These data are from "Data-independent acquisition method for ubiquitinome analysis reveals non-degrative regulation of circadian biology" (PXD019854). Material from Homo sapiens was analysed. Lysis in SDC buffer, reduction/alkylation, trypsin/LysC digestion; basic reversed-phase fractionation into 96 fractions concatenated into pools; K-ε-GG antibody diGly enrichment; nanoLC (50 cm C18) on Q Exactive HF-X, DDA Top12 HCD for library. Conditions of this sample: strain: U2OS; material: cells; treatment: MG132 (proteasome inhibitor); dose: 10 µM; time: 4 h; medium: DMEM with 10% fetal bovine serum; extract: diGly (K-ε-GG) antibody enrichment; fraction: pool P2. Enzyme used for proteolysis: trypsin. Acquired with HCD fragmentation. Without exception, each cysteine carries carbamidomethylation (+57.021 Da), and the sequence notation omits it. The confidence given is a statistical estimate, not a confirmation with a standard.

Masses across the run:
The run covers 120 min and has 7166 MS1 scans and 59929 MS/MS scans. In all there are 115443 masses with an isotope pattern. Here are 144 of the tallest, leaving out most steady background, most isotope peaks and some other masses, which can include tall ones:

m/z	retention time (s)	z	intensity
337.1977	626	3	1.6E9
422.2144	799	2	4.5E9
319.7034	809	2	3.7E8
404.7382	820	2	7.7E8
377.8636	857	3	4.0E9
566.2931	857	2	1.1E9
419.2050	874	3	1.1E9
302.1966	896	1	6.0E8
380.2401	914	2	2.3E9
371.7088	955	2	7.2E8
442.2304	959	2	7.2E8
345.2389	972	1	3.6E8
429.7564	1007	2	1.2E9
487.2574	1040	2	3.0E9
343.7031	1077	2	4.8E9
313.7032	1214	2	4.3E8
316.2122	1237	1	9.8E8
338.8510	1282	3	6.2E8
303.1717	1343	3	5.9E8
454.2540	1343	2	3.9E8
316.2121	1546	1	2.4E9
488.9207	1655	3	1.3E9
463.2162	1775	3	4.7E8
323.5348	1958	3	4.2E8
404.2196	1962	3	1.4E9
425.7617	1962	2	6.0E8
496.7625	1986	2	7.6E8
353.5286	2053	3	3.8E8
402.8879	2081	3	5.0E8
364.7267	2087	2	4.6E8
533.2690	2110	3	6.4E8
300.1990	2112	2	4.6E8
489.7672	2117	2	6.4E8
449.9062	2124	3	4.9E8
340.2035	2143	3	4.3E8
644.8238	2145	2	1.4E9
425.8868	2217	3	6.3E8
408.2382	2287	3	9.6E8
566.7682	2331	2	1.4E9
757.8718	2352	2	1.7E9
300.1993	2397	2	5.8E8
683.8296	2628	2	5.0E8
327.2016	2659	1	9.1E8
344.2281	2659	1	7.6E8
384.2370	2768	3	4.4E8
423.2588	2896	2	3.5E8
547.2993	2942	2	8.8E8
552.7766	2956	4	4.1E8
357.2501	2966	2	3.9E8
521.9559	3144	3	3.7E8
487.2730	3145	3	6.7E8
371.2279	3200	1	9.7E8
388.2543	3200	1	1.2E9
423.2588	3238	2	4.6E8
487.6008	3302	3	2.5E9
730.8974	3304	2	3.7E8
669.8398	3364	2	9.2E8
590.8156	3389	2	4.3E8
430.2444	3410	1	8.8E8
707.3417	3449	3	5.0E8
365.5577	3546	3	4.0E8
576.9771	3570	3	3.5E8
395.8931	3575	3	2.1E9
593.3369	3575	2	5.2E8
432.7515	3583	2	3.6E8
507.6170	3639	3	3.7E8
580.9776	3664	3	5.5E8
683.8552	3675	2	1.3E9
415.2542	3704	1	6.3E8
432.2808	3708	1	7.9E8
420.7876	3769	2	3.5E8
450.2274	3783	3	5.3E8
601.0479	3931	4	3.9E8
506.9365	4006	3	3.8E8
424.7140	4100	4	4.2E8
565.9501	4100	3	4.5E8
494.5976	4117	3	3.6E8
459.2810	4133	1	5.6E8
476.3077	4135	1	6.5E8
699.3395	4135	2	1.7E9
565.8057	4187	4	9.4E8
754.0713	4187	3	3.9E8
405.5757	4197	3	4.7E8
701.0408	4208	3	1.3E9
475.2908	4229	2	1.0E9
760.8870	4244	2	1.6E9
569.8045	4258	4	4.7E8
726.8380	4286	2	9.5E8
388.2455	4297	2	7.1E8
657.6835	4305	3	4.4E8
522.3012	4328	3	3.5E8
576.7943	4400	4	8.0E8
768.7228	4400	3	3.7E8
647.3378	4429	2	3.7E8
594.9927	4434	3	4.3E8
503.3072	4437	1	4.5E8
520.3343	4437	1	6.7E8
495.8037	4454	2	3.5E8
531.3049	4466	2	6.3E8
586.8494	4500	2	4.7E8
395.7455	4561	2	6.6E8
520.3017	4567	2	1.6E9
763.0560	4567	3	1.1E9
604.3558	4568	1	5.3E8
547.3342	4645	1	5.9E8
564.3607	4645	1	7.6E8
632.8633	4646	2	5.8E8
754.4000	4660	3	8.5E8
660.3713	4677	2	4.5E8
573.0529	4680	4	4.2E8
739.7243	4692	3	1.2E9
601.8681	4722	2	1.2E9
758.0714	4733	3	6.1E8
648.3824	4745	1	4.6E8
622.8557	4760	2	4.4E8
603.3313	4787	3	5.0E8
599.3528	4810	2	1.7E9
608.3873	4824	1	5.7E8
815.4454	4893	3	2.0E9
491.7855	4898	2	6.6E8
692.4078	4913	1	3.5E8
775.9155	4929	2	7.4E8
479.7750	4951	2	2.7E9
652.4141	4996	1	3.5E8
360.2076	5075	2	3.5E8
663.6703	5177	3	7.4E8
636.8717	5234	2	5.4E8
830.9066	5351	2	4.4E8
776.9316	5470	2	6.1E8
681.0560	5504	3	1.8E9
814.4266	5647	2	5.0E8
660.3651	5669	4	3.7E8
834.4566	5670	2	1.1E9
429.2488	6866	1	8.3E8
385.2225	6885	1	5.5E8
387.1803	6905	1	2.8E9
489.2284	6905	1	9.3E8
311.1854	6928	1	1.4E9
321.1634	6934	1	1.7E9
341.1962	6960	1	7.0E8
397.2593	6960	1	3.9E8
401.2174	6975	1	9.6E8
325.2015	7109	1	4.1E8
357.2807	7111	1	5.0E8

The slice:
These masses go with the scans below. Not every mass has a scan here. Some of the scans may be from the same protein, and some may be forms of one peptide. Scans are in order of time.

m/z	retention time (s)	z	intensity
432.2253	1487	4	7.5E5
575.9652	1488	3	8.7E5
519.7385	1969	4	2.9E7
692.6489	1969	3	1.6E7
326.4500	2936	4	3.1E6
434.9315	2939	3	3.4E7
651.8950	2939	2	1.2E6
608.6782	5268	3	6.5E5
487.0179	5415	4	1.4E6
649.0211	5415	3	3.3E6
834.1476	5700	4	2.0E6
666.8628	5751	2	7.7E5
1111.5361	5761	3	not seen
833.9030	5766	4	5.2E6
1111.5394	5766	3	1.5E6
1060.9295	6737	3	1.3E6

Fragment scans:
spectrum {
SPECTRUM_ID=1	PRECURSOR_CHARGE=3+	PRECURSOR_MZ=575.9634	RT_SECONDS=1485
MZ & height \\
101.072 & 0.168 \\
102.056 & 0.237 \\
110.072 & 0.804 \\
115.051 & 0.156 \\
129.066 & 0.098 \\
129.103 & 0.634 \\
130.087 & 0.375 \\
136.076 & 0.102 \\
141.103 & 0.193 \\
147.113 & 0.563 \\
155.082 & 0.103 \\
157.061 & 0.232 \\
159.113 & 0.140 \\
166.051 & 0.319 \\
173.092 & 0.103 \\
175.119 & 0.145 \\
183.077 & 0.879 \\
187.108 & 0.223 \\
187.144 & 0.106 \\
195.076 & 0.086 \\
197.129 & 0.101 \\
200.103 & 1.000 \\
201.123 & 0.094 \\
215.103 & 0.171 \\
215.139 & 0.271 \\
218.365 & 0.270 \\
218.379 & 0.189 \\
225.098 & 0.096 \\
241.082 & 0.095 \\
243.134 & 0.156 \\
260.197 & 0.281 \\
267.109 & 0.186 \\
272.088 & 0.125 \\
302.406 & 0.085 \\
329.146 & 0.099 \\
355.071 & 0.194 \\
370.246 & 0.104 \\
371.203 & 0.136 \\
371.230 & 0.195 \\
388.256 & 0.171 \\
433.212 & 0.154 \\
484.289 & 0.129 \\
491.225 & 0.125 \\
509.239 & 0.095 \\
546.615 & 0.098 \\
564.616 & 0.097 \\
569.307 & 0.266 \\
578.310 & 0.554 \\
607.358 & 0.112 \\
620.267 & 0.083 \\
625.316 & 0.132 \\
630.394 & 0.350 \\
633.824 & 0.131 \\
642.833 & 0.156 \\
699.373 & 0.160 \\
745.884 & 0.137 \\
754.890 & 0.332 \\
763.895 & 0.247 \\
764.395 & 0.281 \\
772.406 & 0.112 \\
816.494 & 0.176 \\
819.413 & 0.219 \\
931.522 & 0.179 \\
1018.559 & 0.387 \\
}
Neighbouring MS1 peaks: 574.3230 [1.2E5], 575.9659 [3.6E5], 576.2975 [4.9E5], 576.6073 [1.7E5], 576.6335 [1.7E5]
Labelled peaks: y1 +K (147.113), y2 +L (260.197), y3 +Q (388.256), y4 +K(+114.04) (630.394), y6 +SV (816.494), y7 +D (931.522), y8 +S (1018.559), y9++ +H (578.310), y10++ +E (642.833), y11++ +L (699.373), y12++ +E (763.895), b2 +AQ (200.103), b3 +E (329.146), y1-H2O (129.103), y1-NH3 (130.087), y3-H2O (370.246), y3-NH3 (371.230), y9-H2O++ (569.307), y10-H2O++ (633.824), y12-H2O++ (754.890), y13-NH3++ (819.413), b2-NH3 (183.077), int SV-CO (159.113), int SV (187.108), int EL-CO (215.139), int HS (225.098), int EL (243.134), int EH (267.109), int K(+114.04)Q (371.203), int K(+114.04)QL (484.289), int ELEH (509.239), imm Q (101.072), imm E (102.056), imm H (110.072), y12++ isotope (764.395)
Match: AQELEHSDSVK(+114.04)QLK
Reliability: high, 99%
Protein: Coiled-coil alpha-helical rod protein 1 (CCHCR1, Q8TD31)

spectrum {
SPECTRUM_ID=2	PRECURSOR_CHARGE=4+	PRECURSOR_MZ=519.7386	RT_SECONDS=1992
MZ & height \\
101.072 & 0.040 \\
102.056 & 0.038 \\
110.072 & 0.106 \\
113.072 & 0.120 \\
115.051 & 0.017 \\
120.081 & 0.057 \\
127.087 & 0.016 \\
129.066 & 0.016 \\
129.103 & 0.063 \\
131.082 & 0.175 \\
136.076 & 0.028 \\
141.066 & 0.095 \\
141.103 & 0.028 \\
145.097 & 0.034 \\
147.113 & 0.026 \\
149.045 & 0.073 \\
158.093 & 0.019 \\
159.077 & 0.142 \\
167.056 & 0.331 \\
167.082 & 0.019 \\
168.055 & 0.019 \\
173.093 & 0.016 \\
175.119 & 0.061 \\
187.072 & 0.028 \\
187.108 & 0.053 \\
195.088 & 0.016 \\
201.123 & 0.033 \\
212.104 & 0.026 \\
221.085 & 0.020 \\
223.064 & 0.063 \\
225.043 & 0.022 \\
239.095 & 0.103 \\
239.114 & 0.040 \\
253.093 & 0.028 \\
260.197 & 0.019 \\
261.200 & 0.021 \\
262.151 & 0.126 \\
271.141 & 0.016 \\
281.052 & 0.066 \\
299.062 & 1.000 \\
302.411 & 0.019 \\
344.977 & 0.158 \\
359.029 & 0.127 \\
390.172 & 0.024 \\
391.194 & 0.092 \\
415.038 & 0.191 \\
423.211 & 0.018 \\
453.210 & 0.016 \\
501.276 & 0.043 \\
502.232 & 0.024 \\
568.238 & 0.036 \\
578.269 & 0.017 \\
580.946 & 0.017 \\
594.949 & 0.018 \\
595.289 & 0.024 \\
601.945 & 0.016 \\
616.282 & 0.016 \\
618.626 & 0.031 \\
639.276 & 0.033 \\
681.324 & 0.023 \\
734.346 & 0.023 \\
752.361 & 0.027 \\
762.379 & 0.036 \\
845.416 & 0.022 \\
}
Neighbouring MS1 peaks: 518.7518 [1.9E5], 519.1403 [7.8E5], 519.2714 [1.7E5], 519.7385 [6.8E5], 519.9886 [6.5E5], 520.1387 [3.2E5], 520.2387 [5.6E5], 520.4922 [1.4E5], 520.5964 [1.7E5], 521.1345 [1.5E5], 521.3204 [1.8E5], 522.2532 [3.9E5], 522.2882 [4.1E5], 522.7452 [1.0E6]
Labelled peaks: y1 +R (175.119), y2 +S (262.151), y3 +E (391.194), y5 +K(+114.04)E (762.379), y14+++ (616.282), b2 +GT (159.077), y1-NH3 (158.093), y4-H2O (502.232), y6-CH4SO (845.416), b2-H2O (141.066), b3-H2O (212.104), b8-H2O++ (390.172), a2 (131.082), int DVTH (453.210), imm Q (101.072), imm E (102.056), imm H (110.072)
Match: GTADVTHDLQEM(+15.99)K(+114.04)EESR
Reliability: fairly high, 90%
Protein: Solute carrier family 2, facilitated glucose transporter member 1 (SLC2A1, P11166)

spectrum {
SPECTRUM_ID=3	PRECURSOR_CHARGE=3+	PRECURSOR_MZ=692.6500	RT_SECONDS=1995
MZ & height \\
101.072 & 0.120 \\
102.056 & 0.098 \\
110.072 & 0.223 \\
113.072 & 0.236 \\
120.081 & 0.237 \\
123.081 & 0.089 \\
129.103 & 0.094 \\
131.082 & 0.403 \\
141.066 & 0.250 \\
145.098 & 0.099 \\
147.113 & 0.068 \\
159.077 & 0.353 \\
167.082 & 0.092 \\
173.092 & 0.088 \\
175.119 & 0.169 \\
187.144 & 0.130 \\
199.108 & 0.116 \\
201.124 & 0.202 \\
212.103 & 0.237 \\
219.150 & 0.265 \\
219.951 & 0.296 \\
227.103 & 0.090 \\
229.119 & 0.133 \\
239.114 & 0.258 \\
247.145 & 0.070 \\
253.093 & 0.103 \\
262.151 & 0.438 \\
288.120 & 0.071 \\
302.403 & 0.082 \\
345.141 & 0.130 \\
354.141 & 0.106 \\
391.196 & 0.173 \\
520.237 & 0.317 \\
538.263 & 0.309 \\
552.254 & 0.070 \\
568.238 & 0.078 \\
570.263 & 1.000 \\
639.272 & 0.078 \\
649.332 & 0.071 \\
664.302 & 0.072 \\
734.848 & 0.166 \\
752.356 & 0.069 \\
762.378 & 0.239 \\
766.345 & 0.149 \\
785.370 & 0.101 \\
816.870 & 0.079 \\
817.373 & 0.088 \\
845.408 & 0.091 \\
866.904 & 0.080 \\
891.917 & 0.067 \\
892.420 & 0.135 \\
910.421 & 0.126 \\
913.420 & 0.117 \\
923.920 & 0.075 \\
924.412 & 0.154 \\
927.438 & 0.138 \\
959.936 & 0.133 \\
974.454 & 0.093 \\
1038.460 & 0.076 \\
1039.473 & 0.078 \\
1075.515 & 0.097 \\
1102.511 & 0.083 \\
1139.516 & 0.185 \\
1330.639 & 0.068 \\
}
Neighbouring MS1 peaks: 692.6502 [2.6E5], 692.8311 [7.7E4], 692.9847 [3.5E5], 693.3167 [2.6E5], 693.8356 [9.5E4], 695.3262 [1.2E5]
Same neutral mass as scan 2, in a different charge state and at about the same time. Shared peaks include scan 2's b2, y1, y2, y3 and y5.
Labelled peaks: y1 +R (175.119), y2 +S (262.151), y3 +E (391.196), y4 +E (520.237), y5 +K(+114.04) (762.378), y7 +EM(+15.99) (1038.460), y11++ (766.345), y12++ +T (816.870), y14++ +DV (923.920), b2 +GT (159.077), b4 +AD (345.141), b9 (910.421), y6-CH4SO (845.408), y7-CH4SO (974.454), y8-CH4SO (1102.511), y14-CH4SO++ (891.917), b2-H2O (141.066), b3-H2O (212.103), b7-H2O (664.302), b9-H2O (892.420), a2 (131.082), int TAD (288.120), int THD (354.141), imm Q (101.072), imm E (102.056), imm H (110.072), y12++ isotope (817.373)
Match: GTADVTHDLQEM(+15.99)K(+114.04)EESR
Reliability: high, 99%
Protein: Solute carrier family 2, facilitated glucose transporter member 1 (SLC2A1, P11166)

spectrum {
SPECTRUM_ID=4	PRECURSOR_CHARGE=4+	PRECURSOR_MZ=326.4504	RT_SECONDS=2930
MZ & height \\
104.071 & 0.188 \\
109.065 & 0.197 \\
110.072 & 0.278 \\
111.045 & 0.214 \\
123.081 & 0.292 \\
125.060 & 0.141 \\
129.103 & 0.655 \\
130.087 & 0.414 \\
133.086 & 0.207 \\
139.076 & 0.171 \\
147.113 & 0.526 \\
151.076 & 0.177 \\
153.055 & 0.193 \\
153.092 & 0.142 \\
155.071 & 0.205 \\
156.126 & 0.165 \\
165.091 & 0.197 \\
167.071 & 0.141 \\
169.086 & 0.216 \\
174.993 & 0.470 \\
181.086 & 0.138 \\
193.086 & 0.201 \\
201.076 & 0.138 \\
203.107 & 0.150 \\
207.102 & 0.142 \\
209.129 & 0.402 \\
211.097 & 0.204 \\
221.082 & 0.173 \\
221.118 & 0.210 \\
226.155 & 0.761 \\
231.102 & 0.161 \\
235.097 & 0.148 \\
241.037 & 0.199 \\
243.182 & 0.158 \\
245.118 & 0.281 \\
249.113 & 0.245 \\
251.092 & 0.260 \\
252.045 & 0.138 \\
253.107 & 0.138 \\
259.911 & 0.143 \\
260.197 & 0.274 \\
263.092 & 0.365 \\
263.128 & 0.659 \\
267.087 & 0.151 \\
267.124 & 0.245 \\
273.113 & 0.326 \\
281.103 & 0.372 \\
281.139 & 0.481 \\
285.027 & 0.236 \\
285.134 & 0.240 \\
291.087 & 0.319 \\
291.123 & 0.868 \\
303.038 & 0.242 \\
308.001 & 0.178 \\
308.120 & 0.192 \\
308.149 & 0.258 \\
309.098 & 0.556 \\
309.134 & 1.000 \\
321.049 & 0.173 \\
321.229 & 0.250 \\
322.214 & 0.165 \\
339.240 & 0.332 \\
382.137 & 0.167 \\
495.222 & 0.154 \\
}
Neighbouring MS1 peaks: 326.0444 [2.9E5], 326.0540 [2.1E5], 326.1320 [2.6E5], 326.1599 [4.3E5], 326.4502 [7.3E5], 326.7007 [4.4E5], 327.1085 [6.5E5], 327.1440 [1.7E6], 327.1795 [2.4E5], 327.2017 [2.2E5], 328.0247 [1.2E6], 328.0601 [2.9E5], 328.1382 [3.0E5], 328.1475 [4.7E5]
Labelled peaks: y1 +K (147.113), y2 +L (260.197), b2 +KP (226.155), b3 +I (339.240), y1-H2O (129.103), y1-NH3 (130.087), b2-NH3 (209.129), b3-H2O (321.229), b3-NH3 (322.214), imm H (110.072)
Match: KPIPDEHLILK
Reliability: fairly high, 90%
Protein: Protein transport protein Sec31A (SEC31A, O94979)

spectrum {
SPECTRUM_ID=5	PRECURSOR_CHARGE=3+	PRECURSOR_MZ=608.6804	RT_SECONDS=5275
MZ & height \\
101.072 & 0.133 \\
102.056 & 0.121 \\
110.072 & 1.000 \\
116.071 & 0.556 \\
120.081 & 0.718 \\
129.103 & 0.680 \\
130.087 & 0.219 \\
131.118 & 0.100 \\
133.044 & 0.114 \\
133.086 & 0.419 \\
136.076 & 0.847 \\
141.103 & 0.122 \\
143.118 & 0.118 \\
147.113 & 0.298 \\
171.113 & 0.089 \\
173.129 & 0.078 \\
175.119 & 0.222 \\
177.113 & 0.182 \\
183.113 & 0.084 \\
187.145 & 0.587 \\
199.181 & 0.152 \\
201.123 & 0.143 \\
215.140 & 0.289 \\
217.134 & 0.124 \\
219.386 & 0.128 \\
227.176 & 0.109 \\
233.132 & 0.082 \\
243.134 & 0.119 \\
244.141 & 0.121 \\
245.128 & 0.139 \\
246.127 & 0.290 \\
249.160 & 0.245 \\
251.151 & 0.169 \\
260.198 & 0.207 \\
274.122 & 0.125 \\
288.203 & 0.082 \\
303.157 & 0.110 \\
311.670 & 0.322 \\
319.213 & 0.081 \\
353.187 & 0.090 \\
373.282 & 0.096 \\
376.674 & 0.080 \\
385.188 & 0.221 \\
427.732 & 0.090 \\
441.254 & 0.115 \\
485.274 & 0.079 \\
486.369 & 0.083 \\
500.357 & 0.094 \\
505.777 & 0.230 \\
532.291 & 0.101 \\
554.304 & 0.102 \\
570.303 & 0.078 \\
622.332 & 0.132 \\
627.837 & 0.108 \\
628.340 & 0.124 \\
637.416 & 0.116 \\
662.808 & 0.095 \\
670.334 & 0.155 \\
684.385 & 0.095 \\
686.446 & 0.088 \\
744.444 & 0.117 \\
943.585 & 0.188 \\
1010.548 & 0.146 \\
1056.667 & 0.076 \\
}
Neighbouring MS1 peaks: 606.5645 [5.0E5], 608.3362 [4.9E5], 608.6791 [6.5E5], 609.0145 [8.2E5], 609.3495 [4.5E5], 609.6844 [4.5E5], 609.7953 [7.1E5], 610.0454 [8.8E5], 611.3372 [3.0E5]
Labelled peaks: y1 +P (116.071), y2 +V (215.140), b4 (532.291), b6 +VL (744.444), b7++ +H (441.254), b8 +E (1010.548), b8++ (505.777), b9++ +P (554.304), b10++ +F (627.837), b11++ +L (684.385), imm E (102.056), imm H (110.072), imm F (120.081), b10++ isotope (628.340)
Match: RLFDVLHEPFLK(+114.04)VP
Reliability: high, 99%
Protein: DNA excision repair protein ERCC-1 (ERCC1, P07992)

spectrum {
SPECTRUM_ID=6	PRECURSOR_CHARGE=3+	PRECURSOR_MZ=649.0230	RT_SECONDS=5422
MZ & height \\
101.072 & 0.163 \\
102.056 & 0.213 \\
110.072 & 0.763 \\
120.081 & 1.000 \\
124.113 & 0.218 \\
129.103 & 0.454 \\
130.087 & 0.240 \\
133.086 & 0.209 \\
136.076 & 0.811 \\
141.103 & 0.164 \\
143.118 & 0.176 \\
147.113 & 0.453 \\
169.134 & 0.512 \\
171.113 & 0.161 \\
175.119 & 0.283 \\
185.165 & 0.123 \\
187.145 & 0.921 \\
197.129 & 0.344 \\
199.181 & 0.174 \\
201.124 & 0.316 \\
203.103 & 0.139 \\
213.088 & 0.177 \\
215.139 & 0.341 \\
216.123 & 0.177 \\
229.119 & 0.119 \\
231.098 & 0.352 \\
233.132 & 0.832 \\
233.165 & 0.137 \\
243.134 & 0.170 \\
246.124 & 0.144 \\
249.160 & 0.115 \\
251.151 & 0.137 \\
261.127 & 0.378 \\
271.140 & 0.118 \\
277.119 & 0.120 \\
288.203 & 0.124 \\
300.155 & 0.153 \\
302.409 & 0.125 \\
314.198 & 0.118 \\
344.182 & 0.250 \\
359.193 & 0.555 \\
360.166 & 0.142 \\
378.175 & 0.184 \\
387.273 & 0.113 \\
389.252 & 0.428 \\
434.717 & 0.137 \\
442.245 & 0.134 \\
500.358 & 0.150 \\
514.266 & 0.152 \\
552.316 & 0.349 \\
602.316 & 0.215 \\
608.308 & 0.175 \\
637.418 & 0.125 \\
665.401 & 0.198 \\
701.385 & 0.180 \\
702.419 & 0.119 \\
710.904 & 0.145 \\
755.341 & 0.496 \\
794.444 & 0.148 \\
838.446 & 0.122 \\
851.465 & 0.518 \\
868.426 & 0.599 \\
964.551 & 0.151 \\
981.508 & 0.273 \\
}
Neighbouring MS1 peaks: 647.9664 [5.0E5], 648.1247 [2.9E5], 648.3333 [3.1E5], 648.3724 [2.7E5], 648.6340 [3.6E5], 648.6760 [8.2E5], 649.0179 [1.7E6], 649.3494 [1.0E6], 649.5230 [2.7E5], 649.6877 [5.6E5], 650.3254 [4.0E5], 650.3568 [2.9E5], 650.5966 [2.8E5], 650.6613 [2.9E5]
Labelled peaks: y1 +K (147.113), y2 +K(+114.04) (389.252), y3 +Y (552.316), y4 +L (665.401), y5 +E (794.444), y6 +G (851.465), y7 +I (964.551), b2 +DL (229.119), b5 +EHL (608.308), b6 +M(+15.99) (755.341), b6++ (378.175), b7 +L (868.426), b7++ (434.717), b8 +L (981.508), y1-H2O (129.103), y1-NH3 (130.087), a2 (201.124), int IGE (300.155), imm E (102.056), imm H (110.072), imm Y (136.076)
Match: DLEHLM(+15.99)LLIGELYK(+114.04)K
Reliability: high, 99%
Protein: Nuclear pore complex protein Nup205 (NUP205, Q92621)
Probably co-isolated: M(+15.99)LTELLFELHVAATPDK (3+), giving b2 (261.127), y3 (359.193), y6 (602.316), y7 (701.385), y8 (838.446)

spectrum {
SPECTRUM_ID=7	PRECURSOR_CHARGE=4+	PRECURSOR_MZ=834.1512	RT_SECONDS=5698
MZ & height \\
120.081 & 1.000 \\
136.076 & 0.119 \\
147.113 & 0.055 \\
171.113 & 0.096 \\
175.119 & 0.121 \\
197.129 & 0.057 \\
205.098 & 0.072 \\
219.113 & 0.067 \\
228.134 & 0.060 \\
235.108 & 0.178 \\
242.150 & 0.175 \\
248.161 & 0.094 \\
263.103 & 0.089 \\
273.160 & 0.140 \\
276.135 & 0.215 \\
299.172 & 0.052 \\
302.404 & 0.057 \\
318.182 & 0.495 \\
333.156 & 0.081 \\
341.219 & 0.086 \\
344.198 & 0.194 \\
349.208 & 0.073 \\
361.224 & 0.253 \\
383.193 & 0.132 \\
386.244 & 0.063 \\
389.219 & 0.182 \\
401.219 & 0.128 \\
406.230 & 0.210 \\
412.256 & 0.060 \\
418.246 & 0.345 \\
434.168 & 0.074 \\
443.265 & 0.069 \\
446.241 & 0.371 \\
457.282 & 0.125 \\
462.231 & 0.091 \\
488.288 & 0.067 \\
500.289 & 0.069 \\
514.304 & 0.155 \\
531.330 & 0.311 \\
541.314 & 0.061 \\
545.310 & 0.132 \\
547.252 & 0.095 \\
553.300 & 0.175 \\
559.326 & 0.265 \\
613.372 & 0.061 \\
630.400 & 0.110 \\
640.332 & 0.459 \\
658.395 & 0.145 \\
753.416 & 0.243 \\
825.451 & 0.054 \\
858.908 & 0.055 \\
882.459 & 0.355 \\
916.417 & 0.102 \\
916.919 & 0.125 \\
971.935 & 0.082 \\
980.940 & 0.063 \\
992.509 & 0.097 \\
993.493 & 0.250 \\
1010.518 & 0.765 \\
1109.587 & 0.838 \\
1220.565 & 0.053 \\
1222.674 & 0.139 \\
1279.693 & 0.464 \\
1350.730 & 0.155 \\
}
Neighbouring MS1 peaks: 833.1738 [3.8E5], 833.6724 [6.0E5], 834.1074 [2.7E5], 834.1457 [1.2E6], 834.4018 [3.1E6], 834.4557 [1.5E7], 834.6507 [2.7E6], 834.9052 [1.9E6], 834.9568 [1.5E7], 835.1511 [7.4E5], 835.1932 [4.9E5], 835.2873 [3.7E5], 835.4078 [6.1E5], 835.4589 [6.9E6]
Labelled peaks: y1 +R (175.119), y4 +TAD (462.231), y9 (1220.565), y13++ (858.908), y14++ +N(+0.98) (916.417), y15++ +E (980.940), b2 +DF (263.103), b4 +GN (434.168), b5 +I (547.252), y15-H2O++ (971.935), a2 (235.108), imm F (120.081), imm Y (136.076), y14++ isotope (916.919)
Match: DFGNIPGIDLAFIEN(+0.98)GYIYHTK(+114.04)YDTADR
Reliability: medium, 80%
Protein: Endoplasmic reticulum metallopeptidase 1 (ERMP1, Q7Z2K6), if the peptide is right

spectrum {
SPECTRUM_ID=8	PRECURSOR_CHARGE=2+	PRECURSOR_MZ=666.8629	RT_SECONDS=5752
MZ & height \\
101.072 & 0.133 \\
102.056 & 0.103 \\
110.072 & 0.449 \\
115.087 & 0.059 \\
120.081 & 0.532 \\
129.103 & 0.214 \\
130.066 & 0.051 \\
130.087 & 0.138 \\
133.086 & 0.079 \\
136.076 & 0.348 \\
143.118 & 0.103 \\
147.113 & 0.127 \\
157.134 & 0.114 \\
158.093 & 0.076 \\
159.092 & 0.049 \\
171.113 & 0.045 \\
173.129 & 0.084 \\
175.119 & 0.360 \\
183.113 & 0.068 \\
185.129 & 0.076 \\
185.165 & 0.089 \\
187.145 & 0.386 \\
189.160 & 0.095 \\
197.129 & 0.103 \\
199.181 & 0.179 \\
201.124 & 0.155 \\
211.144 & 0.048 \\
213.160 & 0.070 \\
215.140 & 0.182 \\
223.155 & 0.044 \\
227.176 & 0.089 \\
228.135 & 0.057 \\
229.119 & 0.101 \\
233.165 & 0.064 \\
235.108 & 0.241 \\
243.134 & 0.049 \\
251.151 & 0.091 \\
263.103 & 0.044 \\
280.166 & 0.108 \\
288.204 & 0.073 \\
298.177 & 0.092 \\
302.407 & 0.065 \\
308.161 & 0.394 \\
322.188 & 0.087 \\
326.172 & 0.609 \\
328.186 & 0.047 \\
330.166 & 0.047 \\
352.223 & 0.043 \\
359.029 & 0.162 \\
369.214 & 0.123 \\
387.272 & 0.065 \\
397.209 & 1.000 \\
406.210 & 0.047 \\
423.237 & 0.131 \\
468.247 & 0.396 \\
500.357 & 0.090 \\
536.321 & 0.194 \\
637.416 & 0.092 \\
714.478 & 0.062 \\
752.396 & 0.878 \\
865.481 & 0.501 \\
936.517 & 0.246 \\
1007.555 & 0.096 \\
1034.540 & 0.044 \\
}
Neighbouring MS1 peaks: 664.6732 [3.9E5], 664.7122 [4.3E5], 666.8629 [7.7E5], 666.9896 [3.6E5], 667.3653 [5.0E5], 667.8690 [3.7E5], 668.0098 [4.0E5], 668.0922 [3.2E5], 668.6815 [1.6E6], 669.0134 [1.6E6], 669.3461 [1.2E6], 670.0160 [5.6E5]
Labelled peaks: y1 +R (175.119), y2 +F (322.188), y3 +T (423.237), y4 +L (536.321), y6 +SE (752.396), y7 +I (865.481), y8 +A (936.517), y9 +A (1007.555), b3 +(-17.03)-QTI (326.172), b4 +A (397.209), b5 +A (468.247), y1-NH3 (158.093), y3-NH3 (406.210), b3-H2O (308.161), a3 (298.177), a4 (369.214), int IA-CO (157.134), int IS-CO (173.129), int IS-H2O (183.113), int IA (185.129), int TI-CO (187.145), int TI-H2O (197.129), int IS (201.124), int TI (215.140), int EL (243.134), int ISE (330.166), imm Q (101.072), imm E (102.056), imm F (120.081)
Match: (-17.03)-QTIAAISELTFR
Reliability: high, 99%
Protein: Centromere protein S (CENPS, Q8N2Z9)

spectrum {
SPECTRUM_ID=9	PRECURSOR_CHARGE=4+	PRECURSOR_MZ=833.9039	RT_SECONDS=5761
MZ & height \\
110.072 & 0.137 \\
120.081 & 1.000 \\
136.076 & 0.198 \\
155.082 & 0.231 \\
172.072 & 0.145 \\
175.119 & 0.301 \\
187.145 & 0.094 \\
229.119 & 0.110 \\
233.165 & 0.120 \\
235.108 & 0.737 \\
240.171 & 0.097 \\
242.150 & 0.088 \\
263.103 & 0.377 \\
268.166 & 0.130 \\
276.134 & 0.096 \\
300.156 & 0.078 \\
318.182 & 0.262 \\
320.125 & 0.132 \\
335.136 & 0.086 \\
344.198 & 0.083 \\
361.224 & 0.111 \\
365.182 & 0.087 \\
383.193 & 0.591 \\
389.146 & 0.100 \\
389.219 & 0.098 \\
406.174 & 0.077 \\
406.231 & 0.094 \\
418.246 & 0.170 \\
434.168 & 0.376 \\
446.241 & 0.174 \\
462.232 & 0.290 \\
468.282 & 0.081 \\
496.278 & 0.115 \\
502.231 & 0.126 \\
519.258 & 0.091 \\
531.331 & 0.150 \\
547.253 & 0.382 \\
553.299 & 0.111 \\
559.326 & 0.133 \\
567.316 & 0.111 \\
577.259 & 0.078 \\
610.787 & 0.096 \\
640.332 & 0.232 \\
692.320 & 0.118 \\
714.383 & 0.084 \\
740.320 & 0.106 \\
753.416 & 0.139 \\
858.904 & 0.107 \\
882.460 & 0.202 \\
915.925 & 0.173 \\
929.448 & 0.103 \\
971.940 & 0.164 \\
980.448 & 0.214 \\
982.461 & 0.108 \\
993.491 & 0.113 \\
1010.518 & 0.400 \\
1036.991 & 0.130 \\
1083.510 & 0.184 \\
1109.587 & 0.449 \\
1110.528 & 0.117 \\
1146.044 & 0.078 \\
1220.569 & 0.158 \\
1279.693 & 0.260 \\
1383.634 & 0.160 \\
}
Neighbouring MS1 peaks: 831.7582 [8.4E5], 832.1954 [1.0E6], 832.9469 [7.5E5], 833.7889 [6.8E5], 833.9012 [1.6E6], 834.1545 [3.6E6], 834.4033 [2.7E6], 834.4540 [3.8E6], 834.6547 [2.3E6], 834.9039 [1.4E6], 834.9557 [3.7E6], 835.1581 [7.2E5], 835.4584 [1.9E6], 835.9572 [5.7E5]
Labelled peaks: y1 +R (175.119), y4 +TAD (462.232), y5 +D (577.259), y6 +Y (740.320), y7 +K(+114.04) (982.461), y8 +T (1083.510), y9 +H (1220.569), y9++ (610.787), y10 +Y (1383.634), y10++ (692.320), y13++ +GYI (858.904), y14++ +N (915.925), y15++ +E (980.448), y16++ +I (1036.991), y17++ +F (1110.528), y18++ +A (1146.044), b2 +DF (263.103), b3 +G (320.125), b4 +N (434.168), b5 +I (547.253), y15-NH3++ (971.940), a2 (235.108), a4 (406.174), a5 (519.258), int PG (155.082), int GN (172.072), int ID (229.119), int IPG (268.166), int DLA (300.156), int NGY (335.136), int PGID (383.193), int PGIDL (496.278), int PGIDLA (567.316), imm H (110.072), imm F (120.081), imm Y (136.076)
Match: DFGNIPGIDLAFIENGYIYHTK(+114.04)YDTADR
Reliability: high, 99%
Protein: Endoplasmic reticulum metallopeptidase 1 (ERMP1, Q7Z2K6)
Probably co-isolated: LGFAGLVQEISFGTTK (2+), giving b3 (318.182), b4 (389.219), y4 (406.231), b5 (446.241), y5 (553.299), b6 (559.326), y6 (640.332), y7 (753.416), y8 (882.460), y9 (1010.518), y10 (1109.587), y12 (1279.693)

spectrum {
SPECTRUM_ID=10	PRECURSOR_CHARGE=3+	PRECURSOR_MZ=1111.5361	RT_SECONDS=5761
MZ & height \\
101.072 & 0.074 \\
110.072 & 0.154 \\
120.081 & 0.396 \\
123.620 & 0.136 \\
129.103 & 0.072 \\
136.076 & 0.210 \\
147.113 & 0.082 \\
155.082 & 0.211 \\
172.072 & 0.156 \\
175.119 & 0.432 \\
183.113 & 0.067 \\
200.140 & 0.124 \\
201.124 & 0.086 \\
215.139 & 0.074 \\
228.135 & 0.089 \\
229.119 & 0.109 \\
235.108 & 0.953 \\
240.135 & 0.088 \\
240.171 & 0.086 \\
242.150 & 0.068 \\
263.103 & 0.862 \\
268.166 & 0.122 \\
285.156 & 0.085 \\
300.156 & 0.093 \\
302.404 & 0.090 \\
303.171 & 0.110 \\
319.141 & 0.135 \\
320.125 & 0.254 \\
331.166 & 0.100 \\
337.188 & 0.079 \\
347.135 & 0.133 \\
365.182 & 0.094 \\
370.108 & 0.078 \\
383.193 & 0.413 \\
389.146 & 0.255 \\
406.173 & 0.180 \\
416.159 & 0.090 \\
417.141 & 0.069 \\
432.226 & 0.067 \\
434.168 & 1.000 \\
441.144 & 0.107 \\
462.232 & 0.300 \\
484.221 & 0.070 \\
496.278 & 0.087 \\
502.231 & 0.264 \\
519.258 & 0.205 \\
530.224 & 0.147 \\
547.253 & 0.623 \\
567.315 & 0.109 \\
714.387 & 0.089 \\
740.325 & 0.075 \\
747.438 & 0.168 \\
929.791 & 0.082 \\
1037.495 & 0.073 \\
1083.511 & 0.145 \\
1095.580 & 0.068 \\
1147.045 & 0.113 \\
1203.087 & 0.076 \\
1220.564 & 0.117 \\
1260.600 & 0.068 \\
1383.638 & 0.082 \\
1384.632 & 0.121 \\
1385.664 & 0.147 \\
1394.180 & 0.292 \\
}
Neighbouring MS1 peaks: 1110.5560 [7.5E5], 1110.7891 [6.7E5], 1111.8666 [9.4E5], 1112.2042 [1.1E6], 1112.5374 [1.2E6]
Same neutral mass as scan 9, at another charge and at about the same time. Recurring here: that scan's b4, b5, y1, y4, y6, y8, y9 and y10.
Labelled peaks: y1 +R (175.119), y4 +TAD (462.232), y6 +YD (740.325), y8 +TK(+114.04) (1083.511), y9 +H (1220.564), y10 +Y (1383.638), b2 +DF (263.103), b3 +G (320.125), b4 +N (434.168), b5 +I (547.253), b4-H2O (416.159), b4-NH3 (417.141), b5-NH3 (530.224), a2 (235.108), a4 (406.173), a5 (519.258), int PG (155.082), int GN (172.072), int NI-CO (200.140), int ID-CO (201.124), int NI (228.135), int ID (229.119), int IPG (268.166), int GNI (285.156), int DLA (300.156), int FGN (319.141), int PGID (383.193), int FGNI (432.226), int PGIDL (496.278), int PGIDLA (567.315), imm H (110.072), imm F (120.081), imm Y (136.076), y10 isotope (1384.632)
Match: DFGNIPGIDLAFIENGYIYHTK(+114.04)YDTADR
Reliability: fairly high, 90%
Protein: Endoplasmic reticulum metallopeptidase 1 (ERMP1, Q7Z2K6)

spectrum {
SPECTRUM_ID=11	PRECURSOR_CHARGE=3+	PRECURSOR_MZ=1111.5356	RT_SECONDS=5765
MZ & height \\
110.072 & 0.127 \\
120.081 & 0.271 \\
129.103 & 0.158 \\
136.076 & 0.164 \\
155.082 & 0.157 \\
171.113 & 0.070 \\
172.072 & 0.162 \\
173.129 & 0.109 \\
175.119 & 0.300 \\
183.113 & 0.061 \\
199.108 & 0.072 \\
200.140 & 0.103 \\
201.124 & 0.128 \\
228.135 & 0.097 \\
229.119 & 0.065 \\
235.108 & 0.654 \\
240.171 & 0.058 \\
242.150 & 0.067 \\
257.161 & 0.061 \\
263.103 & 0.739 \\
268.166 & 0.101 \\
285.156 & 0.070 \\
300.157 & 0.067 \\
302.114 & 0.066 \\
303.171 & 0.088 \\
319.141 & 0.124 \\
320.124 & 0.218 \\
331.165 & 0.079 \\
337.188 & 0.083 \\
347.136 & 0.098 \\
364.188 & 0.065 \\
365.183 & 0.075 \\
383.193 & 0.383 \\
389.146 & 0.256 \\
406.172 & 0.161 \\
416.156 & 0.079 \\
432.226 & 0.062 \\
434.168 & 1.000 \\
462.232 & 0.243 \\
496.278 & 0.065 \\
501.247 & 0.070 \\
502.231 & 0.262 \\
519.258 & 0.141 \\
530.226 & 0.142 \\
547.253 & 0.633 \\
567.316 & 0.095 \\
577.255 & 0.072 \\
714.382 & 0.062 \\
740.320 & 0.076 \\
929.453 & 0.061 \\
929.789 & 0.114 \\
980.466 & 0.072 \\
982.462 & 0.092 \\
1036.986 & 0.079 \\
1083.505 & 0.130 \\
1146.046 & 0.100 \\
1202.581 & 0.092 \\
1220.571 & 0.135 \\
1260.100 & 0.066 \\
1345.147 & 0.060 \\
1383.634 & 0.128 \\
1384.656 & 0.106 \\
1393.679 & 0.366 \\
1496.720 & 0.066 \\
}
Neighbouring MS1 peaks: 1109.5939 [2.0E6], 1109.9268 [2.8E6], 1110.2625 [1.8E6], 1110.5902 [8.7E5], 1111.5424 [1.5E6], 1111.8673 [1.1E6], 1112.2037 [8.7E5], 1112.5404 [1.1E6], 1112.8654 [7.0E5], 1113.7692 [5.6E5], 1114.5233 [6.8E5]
Same precursor as scan 10 and at about the same time. Recurring here: scan 10's b4, b5, y1, y4, y6, y8, y9 and y10.
Labelled peaks: y1 +R (175.119), y4 +TAD (462.232), y5 +D (577.255), y6 +Y (740.320), y7 +K(+114.04) (982.462), y8 +T (1083.505), y9 +H (1220.571), y10 +Y (1383.634), y11 +I (1496.720), y16++ (1036.986), y18++ +AF (1146.046), y19++ +L (1202.581), y20++ +D (1260.100), y22++ +GI (1345.147), y23++ +P (1393.679), b2 +DF (263.103), b3 +G (320.124), b4 +N (434.168), b5 +I (547.253), y23-H2O++ (1384.656), b3-H2O (302.114), b4-H2O (416.156), b5-NH3 (530.226), a2 (235.108), a4 (406.172), a5 (519.258), int PG (155.082), int GI (171.113), int GN (172.072), int NI-CO (200.140), int ID-CO (201.124), int NI (228.135), int ID (229.119), int IPG (268.166), int GNI (285.156), int DLA (300.157), int FGN (319.141), int PGID (383.193), int FGNI (432.226), int PGIDL (496.278), int PGIDLA (567.316), imm H (110.072), imm F (120.081), imm Y (136.076)
Match: DFGNIPGIDLAFIENGYIYHTK(+114.04)YDTADR
Reliability: high, 99%
Protein: Endoplasmic reticulum metallopeptidase 1 (ERMP1, Q7Z2K6)

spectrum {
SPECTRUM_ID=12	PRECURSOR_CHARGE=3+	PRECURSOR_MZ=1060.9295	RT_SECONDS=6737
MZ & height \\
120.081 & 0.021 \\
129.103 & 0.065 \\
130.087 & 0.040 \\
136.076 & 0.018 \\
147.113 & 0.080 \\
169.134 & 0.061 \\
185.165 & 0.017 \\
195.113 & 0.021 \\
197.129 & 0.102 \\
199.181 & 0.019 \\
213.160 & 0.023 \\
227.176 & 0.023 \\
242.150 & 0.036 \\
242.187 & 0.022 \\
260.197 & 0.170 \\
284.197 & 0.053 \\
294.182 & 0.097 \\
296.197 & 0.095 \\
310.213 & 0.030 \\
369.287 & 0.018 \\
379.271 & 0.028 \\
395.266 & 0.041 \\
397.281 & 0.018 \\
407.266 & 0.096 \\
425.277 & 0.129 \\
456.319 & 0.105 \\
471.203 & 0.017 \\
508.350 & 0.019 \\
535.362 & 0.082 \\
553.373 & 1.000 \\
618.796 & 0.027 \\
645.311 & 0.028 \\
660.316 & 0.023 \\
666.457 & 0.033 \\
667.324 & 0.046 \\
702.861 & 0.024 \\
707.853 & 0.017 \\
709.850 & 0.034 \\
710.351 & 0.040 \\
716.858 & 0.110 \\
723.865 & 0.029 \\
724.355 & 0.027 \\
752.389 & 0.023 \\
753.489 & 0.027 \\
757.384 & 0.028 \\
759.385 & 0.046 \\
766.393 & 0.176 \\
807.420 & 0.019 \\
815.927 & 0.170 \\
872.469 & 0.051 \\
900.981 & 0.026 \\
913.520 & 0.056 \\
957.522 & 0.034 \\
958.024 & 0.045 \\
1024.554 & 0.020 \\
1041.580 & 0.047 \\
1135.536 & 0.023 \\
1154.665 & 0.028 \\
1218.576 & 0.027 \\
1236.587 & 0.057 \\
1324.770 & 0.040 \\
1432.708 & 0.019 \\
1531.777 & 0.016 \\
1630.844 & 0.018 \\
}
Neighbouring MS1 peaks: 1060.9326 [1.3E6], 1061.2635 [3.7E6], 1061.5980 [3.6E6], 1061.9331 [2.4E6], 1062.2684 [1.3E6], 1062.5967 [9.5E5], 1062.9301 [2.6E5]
Labelled peaks: y1 +K (147.113), y2 +L (260.197), y4 +PV (456.319), y5 +P (553.373), y6 +I (666.457), y7 +S (753.489), y8 +C (913.520), y9 +Q (1041.580), y10 +L (1154.665), y12 +GL (1324.770), b9 (1135.536), b10 +T (1236.587), b10++ (618.796), b11++ +P (667.324), b12 +V (1432.708), b12++ (716.858), b13 +V (1531.777), b13++ (766.393), b14 +V (1630.844), b14++ (815.927), b15++ +I (872.469), b17++ +LG (957.522), y1-H2O (129.103), y1-NH3 (130.087), y2-H2O (242.187), y9-NH3 (1024.554), b10-H2O (1218.576), b12-H2O++ (707.853), b13-H2O++ (757.384), b14-NH3++ (807.420), int PV-CO (169.134), int VI-CO (185.165), int PP (195.113), int PV (197.129), int IL-CO (199.181), int VI (213.160), int IL (227.176), int LQ (242.150), int ILG (284.197), int PPV (294.182), int PVV (296.197), int PVL (310.213), int PVVV (395.266), int ILGL (397.281), int IPPV (407.266), int PVVVI (508.350), b17++ isotope (958.024)
Match: LALCEHPQWTPVVVILGLLQCSIPPVLK
Reliability: high, 99%
Protein: Nuclear pore complex protein Nup205 (NUP205, Q92621)

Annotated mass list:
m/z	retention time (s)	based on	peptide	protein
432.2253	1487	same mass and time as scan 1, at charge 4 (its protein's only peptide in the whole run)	AQELEHSDSVK(+114.04)QLK	CCHCR1 (rests on one peptide)
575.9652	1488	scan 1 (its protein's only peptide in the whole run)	AQELEHSDSVK(+114.04)QLK	CCHCR1 (rests on one peptide)
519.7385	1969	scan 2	GTADVTHDLQEM(+15.99)K(+114.04)EESR	SLC2A1
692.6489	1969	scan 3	GTADVTHDLQEM(+15.99)K(+114.04)EESR	SLC2A1
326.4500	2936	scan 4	KPIPDEHLILK	SEC31A
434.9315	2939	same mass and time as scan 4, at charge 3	KPIPDEHLILK	SEC31A
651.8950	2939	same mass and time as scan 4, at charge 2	KPIPDEHLILK	SEC31A
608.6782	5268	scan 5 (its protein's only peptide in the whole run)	RLFDVLHEPFLK(+114.04)VP	ERCC1 (rests on one peptide)
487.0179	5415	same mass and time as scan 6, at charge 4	DLEHLM(+15.99)LLIGELYK(+114.04)K	NUP205
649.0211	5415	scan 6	DLEHLM(+15.99)LLIGELYK(+114.04)K	NUP205
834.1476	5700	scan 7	DFGNIPGIDLAFIEN(+0.98)GYIYHTK(+114.04)YDTADR (uncertain)	ERMP1, if the peptide is right
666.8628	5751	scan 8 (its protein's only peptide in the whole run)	(-17.03)-QTIAAISELTFR	CENPS (rests on one peptide)
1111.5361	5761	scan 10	DFGNIPGIDLAFIENGYIYHTK(+114.04)YDTADR	ERMP1
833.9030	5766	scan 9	DFGNIPGIDLAFIENGYIYHTK(+114.04)YDTADR	ERMP1
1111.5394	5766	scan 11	DFGNIPGIDLAFIENGYIYHTK(+114.04)YDTADR	ERMP1
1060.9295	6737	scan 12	LALCEHPQWTPVVVILGLLQCSIPPVLK	NUP205

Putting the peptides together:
- Scans 6 and 12: 2 peptides of Nuclear pore complex protein Nup205 (NUP205, Q92621). These scans cover residues 438-452 and 616-643 of its 2012 residues.